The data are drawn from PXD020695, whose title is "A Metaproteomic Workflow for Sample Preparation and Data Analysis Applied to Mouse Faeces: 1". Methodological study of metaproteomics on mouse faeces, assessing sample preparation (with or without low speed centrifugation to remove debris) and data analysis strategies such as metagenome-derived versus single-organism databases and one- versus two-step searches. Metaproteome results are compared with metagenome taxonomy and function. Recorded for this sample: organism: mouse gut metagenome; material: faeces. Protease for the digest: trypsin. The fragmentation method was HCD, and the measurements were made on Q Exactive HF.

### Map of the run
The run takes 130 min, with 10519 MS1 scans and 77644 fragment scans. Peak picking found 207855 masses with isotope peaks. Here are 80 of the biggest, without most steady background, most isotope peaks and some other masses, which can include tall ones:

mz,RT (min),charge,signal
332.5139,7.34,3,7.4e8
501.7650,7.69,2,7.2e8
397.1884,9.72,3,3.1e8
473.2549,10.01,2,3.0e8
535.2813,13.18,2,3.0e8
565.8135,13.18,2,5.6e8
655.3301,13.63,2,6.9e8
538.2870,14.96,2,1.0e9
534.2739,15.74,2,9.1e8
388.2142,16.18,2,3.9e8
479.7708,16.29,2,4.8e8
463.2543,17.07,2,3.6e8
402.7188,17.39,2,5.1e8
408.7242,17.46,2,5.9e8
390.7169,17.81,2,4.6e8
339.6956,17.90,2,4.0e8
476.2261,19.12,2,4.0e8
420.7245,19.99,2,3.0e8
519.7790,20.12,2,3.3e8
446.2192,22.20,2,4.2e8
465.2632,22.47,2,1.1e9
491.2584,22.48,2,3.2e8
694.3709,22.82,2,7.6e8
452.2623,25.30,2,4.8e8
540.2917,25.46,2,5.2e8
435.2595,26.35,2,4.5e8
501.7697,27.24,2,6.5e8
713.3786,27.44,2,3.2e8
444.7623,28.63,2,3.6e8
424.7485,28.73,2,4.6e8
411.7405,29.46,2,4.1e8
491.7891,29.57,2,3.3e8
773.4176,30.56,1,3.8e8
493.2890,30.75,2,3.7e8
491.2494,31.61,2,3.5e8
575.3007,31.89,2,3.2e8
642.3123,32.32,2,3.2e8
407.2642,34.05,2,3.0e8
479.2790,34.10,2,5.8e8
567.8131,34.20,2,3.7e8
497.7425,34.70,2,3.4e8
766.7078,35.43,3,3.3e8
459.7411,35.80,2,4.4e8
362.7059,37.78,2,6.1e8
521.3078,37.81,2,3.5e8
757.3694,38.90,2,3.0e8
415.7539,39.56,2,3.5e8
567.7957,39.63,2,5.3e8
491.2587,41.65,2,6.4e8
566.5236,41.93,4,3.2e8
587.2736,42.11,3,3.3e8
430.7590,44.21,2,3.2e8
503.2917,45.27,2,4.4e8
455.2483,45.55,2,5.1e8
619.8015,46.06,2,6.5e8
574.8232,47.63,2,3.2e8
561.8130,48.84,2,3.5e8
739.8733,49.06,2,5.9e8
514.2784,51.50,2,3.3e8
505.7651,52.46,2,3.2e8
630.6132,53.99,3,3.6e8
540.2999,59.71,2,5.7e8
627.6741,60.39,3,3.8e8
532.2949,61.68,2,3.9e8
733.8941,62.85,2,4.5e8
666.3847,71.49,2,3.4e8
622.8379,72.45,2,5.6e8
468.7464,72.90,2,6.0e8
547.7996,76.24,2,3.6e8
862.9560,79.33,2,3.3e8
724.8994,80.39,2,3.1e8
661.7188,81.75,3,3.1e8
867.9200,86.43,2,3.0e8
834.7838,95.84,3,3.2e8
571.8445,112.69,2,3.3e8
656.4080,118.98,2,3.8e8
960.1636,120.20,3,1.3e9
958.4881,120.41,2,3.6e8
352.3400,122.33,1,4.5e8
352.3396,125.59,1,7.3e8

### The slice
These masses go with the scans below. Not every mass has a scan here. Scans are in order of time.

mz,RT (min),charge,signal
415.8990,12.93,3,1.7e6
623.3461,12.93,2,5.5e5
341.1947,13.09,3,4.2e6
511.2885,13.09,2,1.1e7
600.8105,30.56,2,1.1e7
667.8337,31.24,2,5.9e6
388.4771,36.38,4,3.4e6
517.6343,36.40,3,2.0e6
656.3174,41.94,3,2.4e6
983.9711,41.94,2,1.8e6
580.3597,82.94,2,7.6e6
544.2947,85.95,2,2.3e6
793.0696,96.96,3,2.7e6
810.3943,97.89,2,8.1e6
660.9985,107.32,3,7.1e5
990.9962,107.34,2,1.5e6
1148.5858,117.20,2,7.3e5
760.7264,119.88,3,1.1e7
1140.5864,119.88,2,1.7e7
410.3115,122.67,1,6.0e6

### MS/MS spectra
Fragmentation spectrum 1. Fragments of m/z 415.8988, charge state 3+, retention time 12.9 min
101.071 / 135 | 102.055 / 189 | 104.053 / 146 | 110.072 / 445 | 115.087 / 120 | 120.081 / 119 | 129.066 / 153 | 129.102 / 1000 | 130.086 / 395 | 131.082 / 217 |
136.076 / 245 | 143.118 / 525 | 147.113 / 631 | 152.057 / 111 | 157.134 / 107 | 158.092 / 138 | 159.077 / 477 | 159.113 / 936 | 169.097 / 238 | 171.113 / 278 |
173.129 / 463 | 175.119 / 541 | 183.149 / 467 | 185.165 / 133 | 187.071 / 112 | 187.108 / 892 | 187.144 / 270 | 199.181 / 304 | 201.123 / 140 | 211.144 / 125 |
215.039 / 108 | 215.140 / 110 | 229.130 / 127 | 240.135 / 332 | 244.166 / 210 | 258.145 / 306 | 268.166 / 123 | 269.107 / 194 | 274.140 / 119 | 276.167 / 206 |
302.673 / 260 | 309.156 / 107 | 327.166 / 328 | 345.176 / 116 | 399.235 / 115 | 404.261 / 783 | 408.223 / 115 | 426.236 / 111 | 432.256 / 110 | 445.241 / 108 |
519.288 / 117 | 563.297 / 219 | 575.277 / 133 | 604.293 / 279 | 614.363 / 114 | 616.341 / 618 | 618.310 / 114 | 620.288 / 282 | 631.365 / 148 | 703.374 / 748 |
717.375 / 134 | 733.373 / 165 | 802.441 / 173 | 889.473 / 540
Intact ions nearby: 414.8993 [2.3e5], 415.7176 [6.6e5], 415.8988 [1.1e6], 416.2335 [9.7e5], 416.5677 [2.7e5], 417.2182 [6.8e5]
Peaks accounted for: 129.102 = y1-H2O | 130.086 = y1-NH3 | 147.113 = y1 | 159.113 = a2 | 169.097 = b2-H2O | 187.108 = b2 | 240.135 = b3-H2O | 258.145 = b3 | 274.140 = int SVS | 345.176 = int SAVS | 404.261 = y3 | 426.236 = b5-H2O | 445.241 = y8(2+) | 519.288 = y4 | 616.341 = y5 | 703.374 = y6 | 802.441 = y7 | 889.473 = y8
Candidate: VSAVSVSPDTRK [firm, 99%]

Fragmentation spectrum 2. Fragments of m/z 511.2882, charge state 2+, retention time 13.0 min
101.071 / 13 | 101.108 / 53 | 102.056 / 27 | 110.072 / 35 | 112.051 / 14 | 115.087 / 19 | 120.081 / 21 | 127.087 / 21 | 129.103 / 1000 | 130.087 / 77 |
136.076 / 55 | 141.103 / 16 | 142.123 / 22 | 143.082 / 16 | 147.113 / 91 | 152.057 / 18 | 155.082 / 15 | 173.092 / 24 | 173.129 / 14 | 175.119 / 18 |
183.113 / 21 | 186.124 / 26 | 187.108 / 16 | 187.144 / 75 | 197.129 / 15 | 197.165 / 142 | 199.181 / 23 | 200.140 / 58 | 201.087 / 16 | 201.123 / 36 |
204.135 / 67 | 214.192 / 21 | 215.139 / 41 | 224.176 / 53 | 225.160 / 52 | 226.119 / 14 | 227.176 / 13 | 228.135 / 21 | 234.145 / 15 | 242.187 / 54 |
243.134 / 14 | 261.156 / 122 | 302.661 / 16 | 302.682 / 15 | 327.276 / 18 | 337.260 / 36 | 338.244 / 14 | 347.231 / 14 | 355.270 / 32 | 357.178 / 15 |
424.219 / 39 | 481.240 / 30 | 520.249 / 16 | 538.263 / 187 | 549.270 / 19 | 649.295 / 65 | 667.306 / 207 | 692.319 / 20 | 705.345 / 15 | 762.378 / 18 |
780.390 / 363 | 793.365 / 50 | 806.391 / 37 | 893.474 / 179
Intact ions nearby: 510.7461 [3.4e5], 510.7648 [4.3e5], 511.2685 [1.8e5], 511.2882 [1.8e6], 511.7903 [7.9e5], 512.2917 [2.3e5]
Peaks accounted for: 101.108 = a1 | 102.056 = imm E | 129.103 = y1-H2O | 130.087 = y1-NH3 | 136.076 = imm Y | 147.113 = y1 | 199.181 = int LL-CO | 214.192 = a2 | 215.139 = int LE-CO | 224.176 = b2-H2O | 225.160 = b2-NH3 | 227.176 = int LL | 234.145 = b4-NH3(2+) | 242.187 = b2 | 243.134 = int LE | 261.156 = y2 | 327.276 = a3 | 337.260 = b3-H2O | 338.244 = b3-NH3 | 355.270 = b3 | 357.178 = int LEN | 424.219 = y3 | 520.249 = y4-H2O | 538.263 = y4 | 649.295 = y5-H2O | 667.306 = y5 | 762.378 = y6-H2O | 780.390 = y6 | 893.474 = y7
Candidate: KLLENYNK [firm, 99%]

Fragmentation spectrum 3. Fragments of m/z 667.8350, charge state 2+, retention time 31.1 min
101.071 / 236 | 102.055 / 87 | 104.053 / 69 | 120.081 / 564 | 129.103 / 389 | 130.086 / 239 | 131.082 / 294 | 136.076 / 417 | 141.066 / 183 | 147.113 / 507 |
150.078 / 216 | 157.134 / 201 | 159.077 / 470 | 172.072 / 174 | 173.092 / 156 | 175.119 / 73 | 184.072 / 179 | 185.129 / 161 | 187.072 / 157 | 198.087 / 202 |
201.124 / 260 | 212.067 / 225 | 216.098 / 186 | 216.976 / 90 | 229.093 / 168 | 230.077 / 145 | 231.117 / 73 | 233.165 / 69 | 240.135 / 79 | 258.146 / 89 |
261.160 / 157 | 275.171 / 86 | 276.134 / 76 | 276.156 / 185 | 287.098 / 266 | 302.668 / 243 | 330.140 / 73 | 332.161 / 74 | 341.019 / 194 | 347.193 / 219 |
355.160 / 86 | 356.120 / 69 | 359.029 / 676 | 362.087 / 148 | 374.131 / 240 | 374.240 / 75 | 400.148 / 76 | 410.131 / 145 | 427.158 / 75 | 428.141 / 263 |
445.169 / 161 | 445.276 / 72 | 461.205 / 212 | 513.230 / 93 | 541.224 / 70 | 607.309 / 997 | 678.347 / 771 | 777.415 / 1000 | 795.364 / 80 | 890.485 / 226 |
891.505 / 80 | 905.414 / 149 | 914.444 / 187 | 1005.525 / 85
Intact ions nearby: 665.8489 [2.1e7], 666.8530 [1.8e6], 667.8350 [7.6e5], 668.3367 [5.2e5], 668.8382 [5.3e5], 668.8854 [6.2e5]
Peaks accounted for: 102.055 = imm E | 129.103 = y1-H2O | 130.086 = y1-NH3 | 131.082 = a2 | 136.076 = imm Y | 141.066 = b2-H2O | 147.113 = y1 | 159.077 = b2 | 172.072 = int GN | 198.087 = b3-H2O | 216.098 = b3 | 230.077 = int ND | 258.146 = y2-H2O | 276.156 = y2 | 287.098 = int GND | 330.140 = b4 | 332.161 = int APY | 347.193 = y3 | 374.131 = int SGND | 427.158 = b5-H2O | 428.141 = b5-NH3 | 445.169 = b5 | 461.205 = int PYAE | 541.224 = b6-NH3 | 607.309 = y5 | 678.347 = y6 | 777.415 = y7 | 1005.525 = y9
Candidate: ASGNDIVAPYAEK [firm, 99%]

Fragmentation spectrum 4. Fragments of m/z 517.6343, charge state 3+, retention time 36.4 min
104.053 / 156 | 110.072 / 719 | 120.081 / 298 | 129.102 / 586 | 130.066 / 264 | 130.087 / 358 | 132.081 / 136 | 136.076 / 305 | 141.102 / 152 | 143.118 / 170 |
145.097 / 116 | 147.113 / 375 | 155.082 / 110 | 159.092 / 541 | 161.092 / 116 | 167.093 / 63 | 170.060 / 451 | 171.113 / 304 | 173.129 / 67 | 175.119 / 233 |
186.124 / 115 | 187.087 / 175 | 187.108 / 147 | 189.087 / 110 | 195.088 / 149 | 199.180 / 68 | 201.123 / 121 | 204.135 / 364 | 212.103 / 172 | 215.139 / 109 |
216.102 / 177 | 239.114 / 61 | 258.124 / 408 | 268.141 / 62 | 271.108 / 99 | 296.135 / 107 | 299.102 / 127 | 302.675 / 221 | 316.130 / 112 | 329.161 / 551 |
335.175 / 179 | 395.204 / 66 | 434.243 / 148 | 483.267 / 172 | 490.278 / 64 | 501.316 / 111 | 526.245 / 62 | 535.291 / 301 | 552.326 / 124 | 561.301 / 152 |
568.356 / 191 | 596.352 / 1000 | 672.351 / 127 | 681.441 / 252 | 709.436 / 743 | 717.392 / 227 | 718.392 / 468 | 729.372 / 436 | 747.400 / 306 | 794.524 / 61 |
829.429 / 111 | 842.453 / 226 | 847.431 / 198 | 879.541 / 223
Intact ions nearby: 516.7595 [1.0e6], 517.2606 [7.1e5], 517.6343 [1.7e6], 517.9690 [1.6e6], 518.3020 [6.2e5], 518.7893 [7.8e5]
Peaks accounted for: 104.053 = imm M | 110.072 = imm H | 129.102 = y1-H2O | 130.087 = y1-NH3 | 147.113 = y1 | 186.124 = y2-H2O | 187.108 = y2-NH3 | 204.135 = y2 | 268.141 = b2-NH3 | 296.135 = int GHT | 335.175 = y3 | 395.204 = int GHTV | 434.243 = y4 | 483.267 = b4 | 535.291 = y5 | 568.356 = a5 | 596.352 = b5 | 672.351 = y6 | 681.441 = a6 | 709.436 = b6 | 729.372 = y7 | 842.453 = y8 | 879.541 = b8
Candidate: QRPTLIIGHTVMGK [firm, 99%]

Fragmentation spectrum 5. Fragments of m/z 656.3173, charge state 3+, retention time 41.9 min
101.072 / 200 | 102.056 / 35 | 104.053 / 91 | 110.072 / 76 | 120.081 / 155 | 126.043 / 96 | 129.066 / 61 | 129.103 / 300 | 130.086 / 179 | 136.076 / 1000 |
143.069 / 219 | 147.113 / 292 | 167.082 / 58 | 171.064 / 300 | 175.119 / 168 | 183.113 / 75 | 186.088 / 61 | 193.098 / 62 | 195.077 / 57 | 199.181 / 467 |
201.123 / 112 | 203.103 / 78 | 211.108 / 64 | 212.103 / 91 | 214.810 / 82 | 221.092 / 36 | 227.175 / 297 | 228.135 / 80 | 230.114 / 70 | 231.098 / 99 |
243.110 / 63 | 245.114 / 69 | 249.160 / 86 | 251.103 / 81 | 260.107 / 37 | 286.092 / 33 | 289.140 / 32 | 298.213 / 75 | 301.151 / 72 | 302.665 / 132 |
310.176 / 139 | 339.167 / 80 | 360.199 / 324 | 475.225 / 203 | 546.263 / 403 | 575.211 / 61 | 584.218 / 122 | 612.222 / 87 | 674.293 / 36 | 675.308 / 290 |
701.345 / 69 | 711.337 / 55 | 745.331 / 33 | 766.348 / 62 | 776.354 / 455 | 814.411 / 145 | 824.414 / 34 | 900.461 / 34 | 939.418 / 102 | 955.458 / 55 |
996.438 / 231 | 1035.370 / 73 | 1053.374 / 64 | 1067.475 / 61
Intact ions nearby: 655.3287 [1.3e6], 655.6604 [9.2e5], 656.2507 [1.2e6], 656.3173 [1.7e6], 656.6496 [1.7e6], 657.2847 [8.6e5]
Peaks accounted for: 101.072 = imm Q | 102.056 = imm E | 104.053 = imm M | 129.066 = int AG | 136.076 = imm Y | 175.119 = y1 | 186.088 = int NA | 193.098 = int GY-CO | 199.181 = a2 | 203.103 = int TE-CO | 212.103 = int TQ-H2O | 221.092 = int GY | 227.175 = b2 | 230.114 = int TQ | 231.098 = int TE | 243.110 = int QN | 260.107 = int QM | 298.213 = b3 | 301.151 = int ATQ | 360.199 = y3 | 475.225 = y4 | 546.263 = y5 | 675.308 = y6 | 776.354 = y7 | 900.461 = b8 | 939.418 = y8 | 996.438 = y9 | 1067.475 = y10
Candidate: LIATQMQNAGYTEADANR [firm, 99%]

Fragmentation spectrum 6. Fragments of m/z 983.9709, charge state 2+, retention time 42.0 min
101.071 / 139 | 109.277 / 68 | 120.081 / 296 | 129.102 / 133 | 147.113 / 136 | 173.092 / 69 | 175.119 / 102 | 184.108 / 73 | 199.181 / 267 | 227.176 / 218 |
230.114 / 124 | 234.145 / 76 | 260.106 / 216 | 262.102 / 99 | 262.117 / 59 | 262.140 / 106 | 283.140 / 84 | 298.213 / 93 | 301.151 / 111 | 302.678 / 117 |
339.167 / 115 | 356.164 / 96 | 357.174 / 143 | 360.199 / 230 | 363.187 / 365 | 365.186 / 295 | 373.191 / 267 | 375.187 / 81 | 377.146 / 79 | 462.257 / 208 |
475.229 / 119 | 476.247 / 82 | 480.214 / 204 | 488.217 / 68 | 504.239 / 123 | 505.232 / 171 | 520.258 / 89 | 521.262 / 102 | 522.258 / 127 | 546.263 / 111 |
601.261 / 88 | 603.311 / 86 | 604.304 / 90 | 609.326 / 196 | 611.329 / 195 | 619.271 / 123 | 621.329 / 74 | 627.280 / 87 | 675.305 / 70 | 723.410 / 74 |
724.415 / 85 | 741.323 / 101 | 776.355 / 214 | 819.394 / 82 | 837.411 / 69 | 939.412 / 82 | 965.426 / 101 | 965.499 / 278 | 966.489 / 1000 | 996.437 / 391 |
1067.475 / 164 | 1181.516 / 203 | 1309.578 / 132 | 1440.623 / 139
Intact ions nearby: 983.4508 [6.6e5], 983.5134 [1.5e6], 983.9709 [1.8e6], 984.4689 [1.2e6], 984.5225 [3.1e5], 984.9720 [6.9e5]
Same neutral mass as scan 5, in a different charge state and at about the same time. Shared peaks include that scan's y3, y4, y5, y6, y7, y8, y9 and y10.
Peaks accounted for: 101.071 = imm Q | 175.119 = y1 | 199.181 = a2 | 227.176 = b2 | 283.140 = int ATQ-H2O | 298.213 = b3 | 301.151 = int ATQ | 360.199 = y3 | 475.229 = y4 | 546.263 = y5 | 675.305 = y6 | 776.355 = y7 | 939.412 = y8 | 996.437 = y9 | 1067.475 = y10 | 1181.516 = y11 | 1309.578 = y12 | 1440.623 = y13
Candidate: LIATQMQNAGYTEADANR [firm, 99%]

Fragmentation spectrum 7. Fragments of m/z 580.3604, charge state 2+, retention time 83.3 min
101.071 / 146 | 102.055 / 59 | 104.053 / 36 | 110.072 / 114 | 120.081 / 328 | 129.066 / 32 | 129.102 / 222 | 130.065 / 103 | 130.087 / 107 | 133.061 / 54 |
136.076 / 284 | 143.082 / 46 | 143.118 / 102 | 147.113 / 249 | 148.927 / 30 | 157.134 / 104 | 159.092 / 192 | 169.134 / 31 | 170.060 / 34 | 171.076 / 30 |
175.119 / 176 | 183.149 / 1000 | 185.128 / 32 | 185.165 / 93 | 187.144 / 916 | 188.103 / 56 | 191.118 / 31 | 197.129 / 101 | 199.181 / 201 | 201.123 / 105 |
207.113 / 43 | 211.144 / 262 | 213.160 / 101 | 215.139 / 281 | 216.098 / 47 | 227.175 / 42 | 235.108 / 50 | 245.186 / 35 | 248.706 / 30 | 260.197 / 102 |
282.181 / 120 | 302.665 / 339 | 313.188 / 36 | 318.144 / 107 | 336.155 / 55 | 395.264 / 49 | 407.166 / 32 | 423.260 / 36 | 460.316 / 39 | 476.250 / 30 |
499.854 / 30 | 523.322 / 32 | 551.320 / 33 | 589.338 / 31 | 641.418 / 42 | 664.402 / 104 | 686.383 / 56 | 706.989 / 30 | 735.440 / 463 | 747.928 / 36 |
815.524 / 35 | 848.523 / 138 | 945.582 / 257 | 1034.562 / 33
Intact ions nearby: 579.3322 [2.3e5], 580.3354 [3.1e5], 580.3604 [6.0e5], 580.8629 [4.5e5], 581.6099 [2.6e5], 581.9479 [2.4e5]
Peaks accounted for: 101.071 = imm Q | 129.102 = y1-H2O | 130.087 = y1-NH3 | 136.076 = imm Y | 147.113 = y1 | 187.144 = a2 | 197.129 = b2-H2O | 215.139 = b2 | 260.197 = y2 | 282.181 = int PIA | 313.188 = int AIQ | 395.264 = int IPIA | 423.260 = y3 | 476.250 = int AIQY | 523.322 = int PIAIQ | 551.320 = y4 | 664.402 = y5 | 686.383 = int PIAIQY | 735.440 = y6 | 848.523 = y7 | 945.582 = y8
Candidate: TIPIAIQYLK [firm, 99%]

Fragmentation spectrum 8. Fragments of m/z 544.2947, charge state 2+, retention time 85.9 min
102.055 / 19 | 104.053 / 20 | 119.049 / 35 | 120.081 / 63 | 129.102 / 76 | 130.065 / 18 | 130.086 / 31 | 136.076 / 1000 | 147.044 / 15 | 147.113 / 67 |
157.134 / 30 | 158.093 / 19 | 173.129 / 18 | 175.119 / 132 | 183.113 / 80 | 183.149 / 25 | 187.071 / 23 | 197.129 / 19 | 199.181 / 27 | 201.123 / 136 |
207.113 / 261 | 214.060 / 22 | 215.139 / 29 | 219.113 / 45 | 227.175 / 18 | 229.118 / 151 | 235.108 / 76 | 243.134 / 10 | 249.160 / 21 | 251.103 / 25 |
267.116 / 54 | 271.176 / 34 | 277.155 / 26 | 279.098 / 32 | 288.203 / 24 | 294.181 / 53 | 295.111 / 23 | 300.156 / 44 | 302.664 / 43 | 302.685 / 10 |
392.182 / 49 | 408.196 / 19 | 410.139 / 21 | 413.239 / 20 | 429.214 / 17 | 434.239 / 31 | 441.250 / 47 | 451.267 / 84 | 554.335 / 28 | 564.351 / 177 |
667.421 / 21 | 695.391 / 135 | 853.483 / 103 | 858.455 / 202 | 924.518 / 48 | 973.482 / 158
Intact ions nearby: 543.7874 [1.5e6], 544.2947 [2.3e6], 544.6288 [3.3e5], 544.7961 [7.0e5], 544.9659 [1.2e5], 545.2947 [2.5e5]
Peaks accounted for: 104.053 = imm M | 136.076 = imm Y | 158.093 = y1-NH3 | 175.119 = y1 | 201.123 = a2 | 229.118 = b2 | 249.160 = int LY-CO | 251.103 = int DY-CO | 267.116 = int YM-CO | 271.176 = y2-NH3 | 277.155 = int LY | 279.098 = int DY | 288.203 = y2 | 295.111 = int YM | 392.182 = b3 | 408.196 = int YML | 410.139 = int DYM | 434.239 = y3-NH3 | 451.267 = y3 | 564.351 = y4 | 695.391 = y5 | 858.455 = y6 | 973.482 = y7
Candidate: IDYMLYLR with an M+1 precursor [good, 90%]

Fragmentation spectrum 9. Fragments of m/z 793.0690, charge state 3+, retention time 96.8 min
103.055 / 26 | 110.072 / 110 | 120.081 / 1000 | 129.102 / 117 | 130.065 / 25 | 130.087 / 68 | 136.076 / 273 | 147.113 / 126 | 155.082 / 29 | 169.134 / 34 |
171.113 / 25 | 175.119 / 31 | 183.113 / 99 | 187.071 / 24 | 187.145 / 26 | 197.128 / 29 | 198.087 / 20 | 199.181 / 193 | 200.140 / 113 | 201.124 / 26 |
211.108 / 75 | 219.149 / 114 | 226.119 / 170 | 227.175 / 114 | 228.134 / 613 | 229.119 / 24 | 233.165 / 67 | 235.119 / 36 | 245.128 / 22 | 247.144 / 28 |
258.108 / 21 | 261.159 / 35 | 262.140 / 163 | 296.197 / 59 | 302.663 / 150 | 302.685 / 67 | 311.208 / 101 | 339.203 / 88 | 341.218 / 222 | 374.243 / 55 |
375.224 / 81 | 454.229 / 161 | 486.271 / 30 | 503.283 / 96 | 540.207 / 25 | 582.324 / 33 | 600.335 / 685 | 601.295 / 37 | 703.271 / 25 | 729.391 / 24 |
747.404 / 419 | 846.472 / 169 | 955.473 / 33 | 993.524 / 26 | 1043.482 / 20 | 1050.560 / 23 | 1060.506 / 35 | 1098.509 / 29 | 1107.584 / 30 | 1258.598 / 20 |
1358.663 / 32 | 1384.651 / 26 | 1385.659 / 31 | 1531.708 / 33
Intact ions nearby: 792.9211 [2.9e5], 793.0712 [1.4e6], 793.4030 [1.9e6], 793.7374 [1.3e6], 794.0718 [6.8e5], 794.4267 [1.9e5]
Peaks accounted for: 110.072 = imm H | 120.081 = imm F | 129.102 = y1-H2O | 130.087 = y1-NH3 | 136.076 = imm Y | 147.113 = y1 | 155.082 = int PG | 171.113 = int IG | 187.071 = int GE | 199.181 = int LI-CO | 200.140 = a2 | 201.124 = int ID-CO | 211.108 = b2-NH3 | 219.149 = int FV-CO | 226.119 = int PGA | 227.175 = int LI | 228.134 = b2 | 229.119 = int ID | 245.128 = int FP | 247.144 = int FV | 262.140 = y2 | 339.203 = int PGAI | 341.218 = b3 | 375.224 = y3 | 454.229 = int PGAID | 503.283 = y5 | 582.324 = y6-H2O | 600.335 = y6 | 729.391 = y7-H2O | 747.404 = y7 | 846.472 = y8 | 1050.560 = y10 | 1107.584 = y11 | 1384.651 = b13 | 1385.659 = b13 isotope | 1531.708 = b14
Candidate: INLIGEHTDYNGGFVFPGAIDK [firm, 99%]

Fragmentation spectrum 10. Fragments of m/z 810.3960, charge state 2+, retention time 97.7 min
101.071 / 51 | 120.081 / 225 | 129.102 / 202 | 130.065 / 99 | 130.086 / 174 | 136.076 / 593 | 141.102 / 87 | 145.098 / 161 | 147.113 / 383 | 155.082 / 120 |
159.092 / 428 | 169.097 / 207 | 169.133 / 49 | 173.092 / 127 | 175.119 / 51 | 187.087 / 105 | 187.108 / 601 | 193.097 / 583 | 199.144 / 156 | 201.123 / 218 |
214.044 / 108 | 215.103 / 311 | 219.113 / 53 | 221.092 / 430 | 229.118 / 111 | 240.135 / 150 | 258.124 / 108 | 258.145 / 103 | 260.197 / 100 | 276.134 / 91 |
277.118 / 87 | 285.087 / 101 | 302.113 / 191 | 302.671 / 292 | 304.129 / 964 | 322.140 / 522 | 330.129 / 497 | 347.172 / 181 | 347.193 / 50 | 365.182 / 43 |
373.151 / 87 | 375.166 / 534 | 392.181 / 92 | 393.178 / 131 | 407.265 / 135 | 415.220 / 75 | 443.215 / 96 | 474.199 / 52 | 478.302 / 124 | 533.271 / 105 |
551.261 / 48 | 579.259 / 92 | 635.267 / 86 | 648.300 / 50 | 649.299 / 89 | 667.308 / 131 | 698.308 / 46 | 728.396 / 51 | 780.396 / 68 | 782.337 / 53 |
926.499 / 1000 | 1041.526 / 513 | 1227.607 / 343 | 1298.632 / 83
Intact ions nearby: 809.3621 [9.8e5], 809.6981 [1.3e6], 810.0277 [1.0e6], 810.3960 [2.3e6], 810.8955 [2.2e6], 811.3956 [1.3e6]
Peaks accounted for: 120.081 = imm F | 129.102 = y1-H2O | 130.086 = y1-NH3 | 136.076 = imm Y | 145.098 = int TA-CO | 147.113 = y1 | 155.082 = int TA-H2O | 159.092 = imm W | 173.092 = int TA | 193.097 = a2 | 219.113 = int AF | 221.092 = b2 | 258.124 = int AW | 260.197 = y2 | 302.113 = int WD | 304.129 = b3-H2O | 322.140 = b3 | 365.182 = a4 | 373.151 = int AWD | 375.166 = b4-H2O | 393.178 = b4 | 407.265 = y3 | 474.199 = int TAWD | 478.302 = y4 | 551.261 = a5 | 579.259 = b5 | 667.308 = int PTSYAF | 728.396 = y6 | 926.499 = y8 | 1041.526 = y9 | 1227.607 = y10 | 1298.632 = y11
Candidate: GYTAWDPTSYAFIK [firm, 99%]

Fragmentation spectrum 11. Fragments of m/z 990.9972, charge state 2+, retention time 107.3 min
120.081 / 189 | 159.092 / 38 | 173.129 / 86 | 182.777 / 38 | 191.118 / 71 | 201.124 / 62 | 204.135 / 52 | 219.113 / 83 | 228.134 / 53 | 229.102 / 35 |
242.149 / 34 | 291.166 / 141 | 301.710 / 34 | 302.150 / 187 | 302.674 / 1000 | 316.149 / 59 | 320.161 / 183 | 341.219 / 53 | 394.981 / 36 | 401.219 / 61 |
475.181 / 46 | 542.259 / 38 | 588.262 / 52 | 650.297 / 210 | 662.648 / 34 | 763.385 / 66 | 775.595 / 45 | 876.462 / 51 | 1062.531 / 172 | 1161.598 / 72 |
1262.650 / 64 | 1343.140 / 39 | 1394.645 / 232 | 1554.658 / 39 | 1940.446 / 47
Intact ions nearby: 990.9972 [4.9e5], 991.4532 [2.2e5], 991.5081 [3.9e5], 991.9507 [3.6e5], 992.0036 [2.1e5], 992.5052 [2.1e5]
Peaks accounted for: 120.081 = imm F | 173.129 = int TV-CO | 191.118 = a2 | 201.124 = int TV | 204.135 = y2 | 219.113 = b2 | 291.166 = y3 | 302.150 = b3-H2O | 316.149 = int TVD | 320.161 = b3 | 401.219 = b4-H2O | 650.297 = y6 | 763.385 = y7 | 876.462 = y8 | 1062.531 = y10 | 1161.598 = y11 | 1262.650 = y12
Candidate: AFTVDGQTVADLITEESGK [firm, 99%]

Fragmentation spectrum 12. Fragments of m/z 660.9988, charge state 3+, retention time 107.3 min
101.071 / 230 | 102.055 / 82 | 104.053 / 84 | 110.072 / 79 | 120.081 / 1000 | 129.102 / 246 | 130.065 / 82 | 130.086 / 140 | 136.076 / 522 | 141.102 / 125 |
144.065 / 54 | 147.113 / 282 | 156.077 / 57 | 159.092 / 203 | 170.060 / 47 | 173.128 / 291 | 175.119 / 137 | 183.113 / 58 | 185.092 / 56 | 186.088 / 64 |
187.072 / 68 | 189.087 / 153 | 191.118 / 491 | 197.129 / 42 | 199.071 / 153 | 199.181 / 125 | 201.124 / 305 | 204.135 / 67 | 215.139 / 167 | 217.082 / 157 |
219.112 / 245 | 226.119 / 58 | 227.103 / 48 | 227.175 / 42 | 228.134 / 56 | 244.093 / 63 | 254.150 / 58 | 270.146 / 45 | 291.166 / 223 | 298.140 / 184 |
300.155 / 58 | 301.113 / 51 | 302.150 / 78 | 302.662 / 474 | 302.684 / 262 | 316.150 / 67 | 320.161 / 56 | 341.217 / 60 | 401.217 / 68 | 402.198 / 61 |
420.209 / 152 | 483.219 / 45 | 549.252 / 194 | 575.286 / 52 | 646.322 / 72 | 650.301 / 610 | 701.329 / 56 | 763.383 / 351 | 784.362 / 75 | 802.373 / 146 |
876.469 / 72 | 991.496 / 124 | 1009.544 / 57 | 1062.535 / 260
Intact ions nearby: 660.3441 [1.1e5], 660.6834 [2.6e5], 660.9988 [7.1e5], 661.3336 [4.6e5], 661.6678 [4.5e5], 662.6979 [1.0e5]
Same neutral mass as scan 11, at another charge and at about the same time. The peaks in common include that scan's b2, b3, y2, y3, y6, y7, y8 and y10.
Peaks accounted for: 101.071 = imm Q | 102.055 = imm E | 120.081 = imm F | 129.102 = y1-H2O | 130.086 = y1-NH3 | 147.113 = y1 | 173.128 = int TV-CO | 183.113 = int TV-H2O | 186.088 = int GQ | 187.072 = int AD | 189.087 = int ES-CO | 191.118 = a2 | 197.129 = int IT-H2O | 199.071 = int ES-H2O | 199.181 = int LI-CO | 201.124 = int TV | 204.135 = y2 | 215.139 = int IT | 217.082 = int ES | 219.112 = b2 | 227.175 = int LI | 291.166 = y3 | 298.140 = int TVD-H2O | 300.155 = int ADL | 301.113 = int DGQ | 302.150 = b3-H2O | 316.150 = int TVD | 320.161 = b3 | 401.217 = b4-H2O | 402.198 = y4-H2O | 420.209 = y4 | 549.252 = y5 | 650.301 = y6 | 701.329 = b7-H2O | 763.383 = y7 | 802.373 = b8-H2O | 876.469 = y8 | 991.496 = y9 | 1062.535 = y10
Candidate: AFTVDGQTVADLITEESGK [firm, 99%]

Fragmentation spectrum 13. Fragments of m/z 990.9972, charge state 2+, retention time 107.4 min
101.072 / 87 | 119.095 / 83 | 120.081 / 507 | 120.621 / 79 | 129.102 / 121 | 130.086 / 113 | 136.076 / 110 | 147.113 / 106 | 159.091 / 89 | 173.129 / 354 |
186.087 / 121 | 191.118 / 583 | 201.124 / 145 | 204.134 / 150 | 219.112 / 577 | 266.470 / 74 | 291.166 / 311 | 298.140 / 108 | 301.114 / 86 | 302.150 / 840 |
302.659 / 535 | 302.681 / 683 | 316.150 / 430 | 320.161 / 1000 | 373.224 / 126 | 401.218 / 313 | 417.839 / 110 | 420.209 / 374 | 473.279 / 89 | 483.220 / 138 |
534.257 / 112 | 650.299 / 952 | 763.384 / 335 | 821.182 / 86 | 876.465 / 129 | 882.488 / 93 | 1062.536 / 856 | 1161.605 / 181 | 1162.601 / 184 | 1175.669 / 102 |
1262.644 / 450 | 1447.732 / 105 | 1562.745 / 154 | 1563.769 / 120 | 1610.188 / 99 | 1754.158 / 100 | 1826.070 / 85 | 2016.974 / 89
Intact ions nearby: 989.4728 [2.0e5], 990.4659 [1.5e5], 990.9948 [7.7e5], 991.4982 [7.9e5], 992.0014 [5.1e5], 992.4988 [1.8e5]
Same precursor as scan 11 and at about the same time. The peaks in common include that scan's y2, y3, y6, y7, y8, y10, y11 and y12.
Peaks accounted for: 101.072 = imm Q | 120.081 = imm F | 129.102 = y1-H2O | 130.086 = y1-NH3 | 147.113 = y1 | 173.129 = int TV-CO | 186.087 = int GQ | 191.118 = a2 | 201.124 = int TV | 204.134 = y2 | 219.112 = b2 | 291.166 = y3 | 298.140 = int TVD-H2O | 301.114 = int DGQ | 302.150 = b3-H2O | 316.150 = int TVD | 320.161 = b3 | 401.218 = b4-H2O | 420.209 = y4 | 534.257 = b5 | 650.299 = y6 | 763.384 = y7 | 876.465 = y8 | 1062.536 = y10 | 1161.605 = y11 | 1162.601 = y11 isotope | 1262.644 = y12 | 1447.732 = y14 | 1562.745 = y15
Candidate: AFTVDGQTVADLITEESGK [firm, 99%]

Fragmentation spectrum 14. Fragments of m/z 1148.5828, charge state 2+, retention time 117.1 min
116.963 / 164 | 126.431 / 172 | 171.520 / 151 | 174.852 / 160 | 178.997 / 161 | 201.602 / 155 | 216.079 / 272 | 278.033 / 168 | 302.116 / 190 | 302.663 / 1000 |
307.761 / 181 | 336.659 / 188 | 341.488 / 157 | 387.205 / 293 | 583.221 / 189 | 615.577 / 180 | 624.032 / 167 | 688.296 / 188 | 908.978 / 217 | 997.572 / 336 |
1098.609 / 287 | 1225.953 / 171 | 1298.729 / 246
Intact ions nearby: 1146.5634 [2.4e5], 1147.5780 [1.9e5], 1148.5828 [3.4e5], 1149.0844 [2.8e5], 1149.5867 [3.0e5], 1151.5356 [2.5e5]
Peaks accounted for: 302.116 = b3 | 688.296 = b7 | 997.572 = y10 | 1098.609 = y11 | 1298.729 = y13
Candidate: M(ox)GPLSADYFTVTPQVLEAVGGK [tentative, 60%]

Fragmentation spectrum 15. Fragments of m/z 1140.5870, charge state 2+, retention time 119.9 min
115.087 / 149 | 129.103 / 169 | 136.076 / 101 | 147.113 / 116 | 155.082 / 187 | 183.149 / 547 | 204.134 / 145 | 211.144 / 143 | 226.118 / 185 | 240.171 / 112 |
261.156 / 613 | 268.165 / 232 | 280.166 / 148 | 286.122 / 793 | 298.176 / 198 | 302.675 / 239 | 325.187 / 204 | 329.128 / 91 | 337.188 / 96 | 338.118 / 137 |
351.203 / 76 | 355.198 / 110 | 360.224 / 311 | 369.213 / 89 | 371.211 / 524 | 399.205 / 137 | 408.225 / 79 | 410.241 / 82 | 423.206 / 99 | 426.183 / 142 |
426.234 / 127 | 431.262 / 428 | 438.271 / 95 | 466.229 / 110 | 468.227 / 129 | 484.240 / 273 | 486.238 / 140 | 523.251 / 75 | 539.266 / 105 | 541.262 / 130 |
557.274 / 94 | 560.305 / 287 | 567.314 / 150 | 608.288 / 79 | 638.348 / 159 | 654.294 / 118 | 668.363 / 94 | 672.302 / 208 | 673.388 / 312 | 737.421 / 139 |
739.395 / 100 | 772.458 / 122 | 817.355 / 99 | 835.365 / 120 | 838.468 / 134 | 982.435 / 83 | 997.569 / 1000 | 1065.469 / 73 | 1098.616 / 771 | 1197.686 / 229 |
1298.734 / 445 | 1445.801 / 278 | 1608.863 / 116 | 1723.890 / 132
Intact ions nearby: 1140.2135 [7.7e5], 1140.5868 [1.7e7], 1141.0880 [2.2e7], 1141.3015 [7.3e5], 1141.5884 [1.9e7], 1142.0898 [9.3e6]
Peaks accounted for: 129.103 = y1-H2O | 136.076 = imm Y | 147.113 = y1 | 155.082 = int GP | 183.149 = int PL-CO | 204.134 = y2 | 211.144 = int PL | 226.118 = int PQ | 261.156 = y3 | 268.165 = int GPL | 280.166 = int PLS-H2O | 286.122 = b3 | 298.176 = int PLS | 325.187 = int PQV | 355.198 = int GPLS | 360.224 = y4 | 369.213 = int PLSA | 371.211 = a4 | 399.205 = b4 | 426.234 = int VTPQ | 431.262 = y5 | 438.271 = int PQVL | 468.227 = b5-H2O | 484.240 = int PLSAD | 486.238 = b5 | 539.266 = b6-H2O | 557.274 = b6 | 560.305 = y6 | 567.314 = int PQVLE | 638.348 = int PQVLEA | 654.294 = b7-H2O | 672.302 = b7 | 673.388 = y7 | 772.458 = y8 | 817.355 = b8-H2O | 835.365 = b8 | 982.435 = b9 | 997.569 = y10 | 1065.469 = b10-H2O | 1098.616 = y11 | 1197.686 = y12 | 1298.734 = y13 | 1445.801 = y14 | 1608.863 = y15 | 1723.890 = y16
Candidate: MGPLSADYFTVTPQVLEAVGGK [firm, 99%]

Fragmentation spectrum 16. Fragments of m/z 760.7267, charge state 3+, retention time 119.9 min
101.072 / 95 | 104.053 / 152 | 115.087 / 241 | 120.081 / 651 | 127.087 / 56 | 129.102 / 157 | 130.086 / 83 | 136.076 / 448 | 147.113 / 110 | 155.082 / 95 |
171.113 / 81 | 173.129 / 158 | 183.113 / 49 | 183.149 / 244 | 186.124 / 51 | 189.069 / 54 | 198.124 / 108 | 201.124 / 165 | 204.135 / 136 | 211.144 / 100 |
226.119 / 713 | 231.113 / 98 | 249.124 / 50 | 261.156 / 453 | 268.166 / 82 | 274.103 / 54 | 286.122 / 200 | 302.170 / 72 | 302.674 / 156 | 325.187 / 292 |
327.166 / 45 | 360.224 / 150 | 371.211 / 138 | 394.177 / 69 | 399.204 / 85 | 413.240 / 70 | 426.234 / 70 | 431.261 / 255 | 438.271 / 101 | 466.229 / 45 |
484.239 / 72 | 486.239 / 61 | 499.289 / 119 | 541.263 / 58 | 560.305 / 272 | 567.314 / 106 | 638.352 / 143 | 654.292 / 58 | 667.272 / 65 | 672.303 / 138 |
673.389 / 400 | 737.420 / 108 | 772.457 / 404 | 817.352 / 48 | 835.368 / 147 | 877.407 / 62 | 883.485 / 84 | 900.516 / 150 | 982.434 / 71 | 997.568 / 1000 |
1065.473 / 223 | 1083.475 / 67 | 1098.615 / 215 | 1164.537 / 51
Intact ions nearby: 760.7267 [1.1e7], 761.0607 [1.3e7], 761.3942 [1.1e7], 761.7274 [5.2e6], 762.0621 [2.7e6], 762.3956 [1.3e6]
The same neutral mass as scan 15, at another charge and at about the same time. Shared peaks include scan 15's y3, y4, y5, y6, y7, y8, y10 and y11.
Peaks accounted for: 101.072 = imm Q | 104.053 = imm M | 120.081 = imm F | 127.087 = int GP-CO | 129.102 = y1-H2O | 130.086 = y1-NH3 | 136.076 = imm Y | 147.113 = y1 | 155.082 = int GP | 171.113 = int AV | 173.129 = int LS-CO | 183.113 = int LS-H2O | 183.149 = int PL-CO | 186.124 = y2-H2O | 189.069 = b2 | 198.124 = int PQ-CO | 201.124 = int LS | 204.135 = y2 | 211.144 = int PL | 226.119 = int PQ | 231.113 = int FT-H2O | 249.124 = int FT | 261.156 = y3 | 268.166 = int GPL | 274.103 = int SAD | 286.122 = b3 | 302.170 = int TVT | 325.187 = int PQV | 327.166 = int TPQ | 360.224 = y4 | 371.211 = a4 | 399.204 = b4 | 413.240 = int VLEA | 426.234 = int VTPQ | 431.261 = y5 | 438.271 = int PQVL | 484.239 = int PLSAD | 486.239 = b5 | 499.289 = y10(2+) | 560.305 = y6 | 567.314 = int PQVLE | 638.352 = int PQVLEA | 654.292 = b7-H2O | 672.303 = b7 | 673.389 = y7 | 772.457 = y8 | 817.352 = b8-H2O | 835.368 = b8 | 883.485 = y9-NH3 | 900.516 = y9 | 982.434 = b9 | 997.568 = y10 | 1065.473 = b10-H2O | 1083.475 = b10 | 1098.615 = y11 | 1164.537 = b11-H2O
Candidate: MGPLSADYFTVTPQVLEAVGGK [firm, 99%]

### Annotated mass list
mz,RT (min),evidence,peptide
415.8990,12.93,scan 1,VSAVSVSPDTRK
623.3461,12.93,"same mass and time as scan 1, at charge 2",VSAVSVSPDTRK
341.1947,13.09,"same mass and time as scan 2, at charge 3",KLLENYNK
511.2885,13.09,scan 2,KLLENYNK
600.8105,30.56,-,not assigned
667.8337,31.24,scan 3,ASGNDIVAPYAEK
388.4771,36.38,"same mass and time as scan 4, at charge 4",QRPTLIIGHTVMGK
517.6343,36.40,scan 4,QRPTLIIGHTVMGK
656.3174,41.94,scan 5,LIATQMQNAGYTEADANR
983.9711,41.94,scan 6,LIATQMQNAGYTEADANR
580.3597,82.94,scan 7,TIPIAIQYLK
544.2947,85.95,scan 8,IDYMLYLR with an M+1 precursor
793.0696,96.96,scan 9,INLIGEHTDYNGGFVFPGAIDK
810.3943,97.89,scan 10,GYTAWDPTSYAFIK
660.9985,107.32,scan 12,AFTVDGQTVADLITEESGK
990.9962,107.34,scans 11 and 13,AFTVDGQTVADLITEESGK
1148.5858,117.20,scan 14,M(ox)GPLSADYFTVTPQVLEAVGGK (uncertain)
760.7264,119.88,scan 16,MGPLSADYFTVTPQVLEAVGGK
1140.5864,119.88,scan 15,MGPLSADYFTVTPQVLEAVGGK
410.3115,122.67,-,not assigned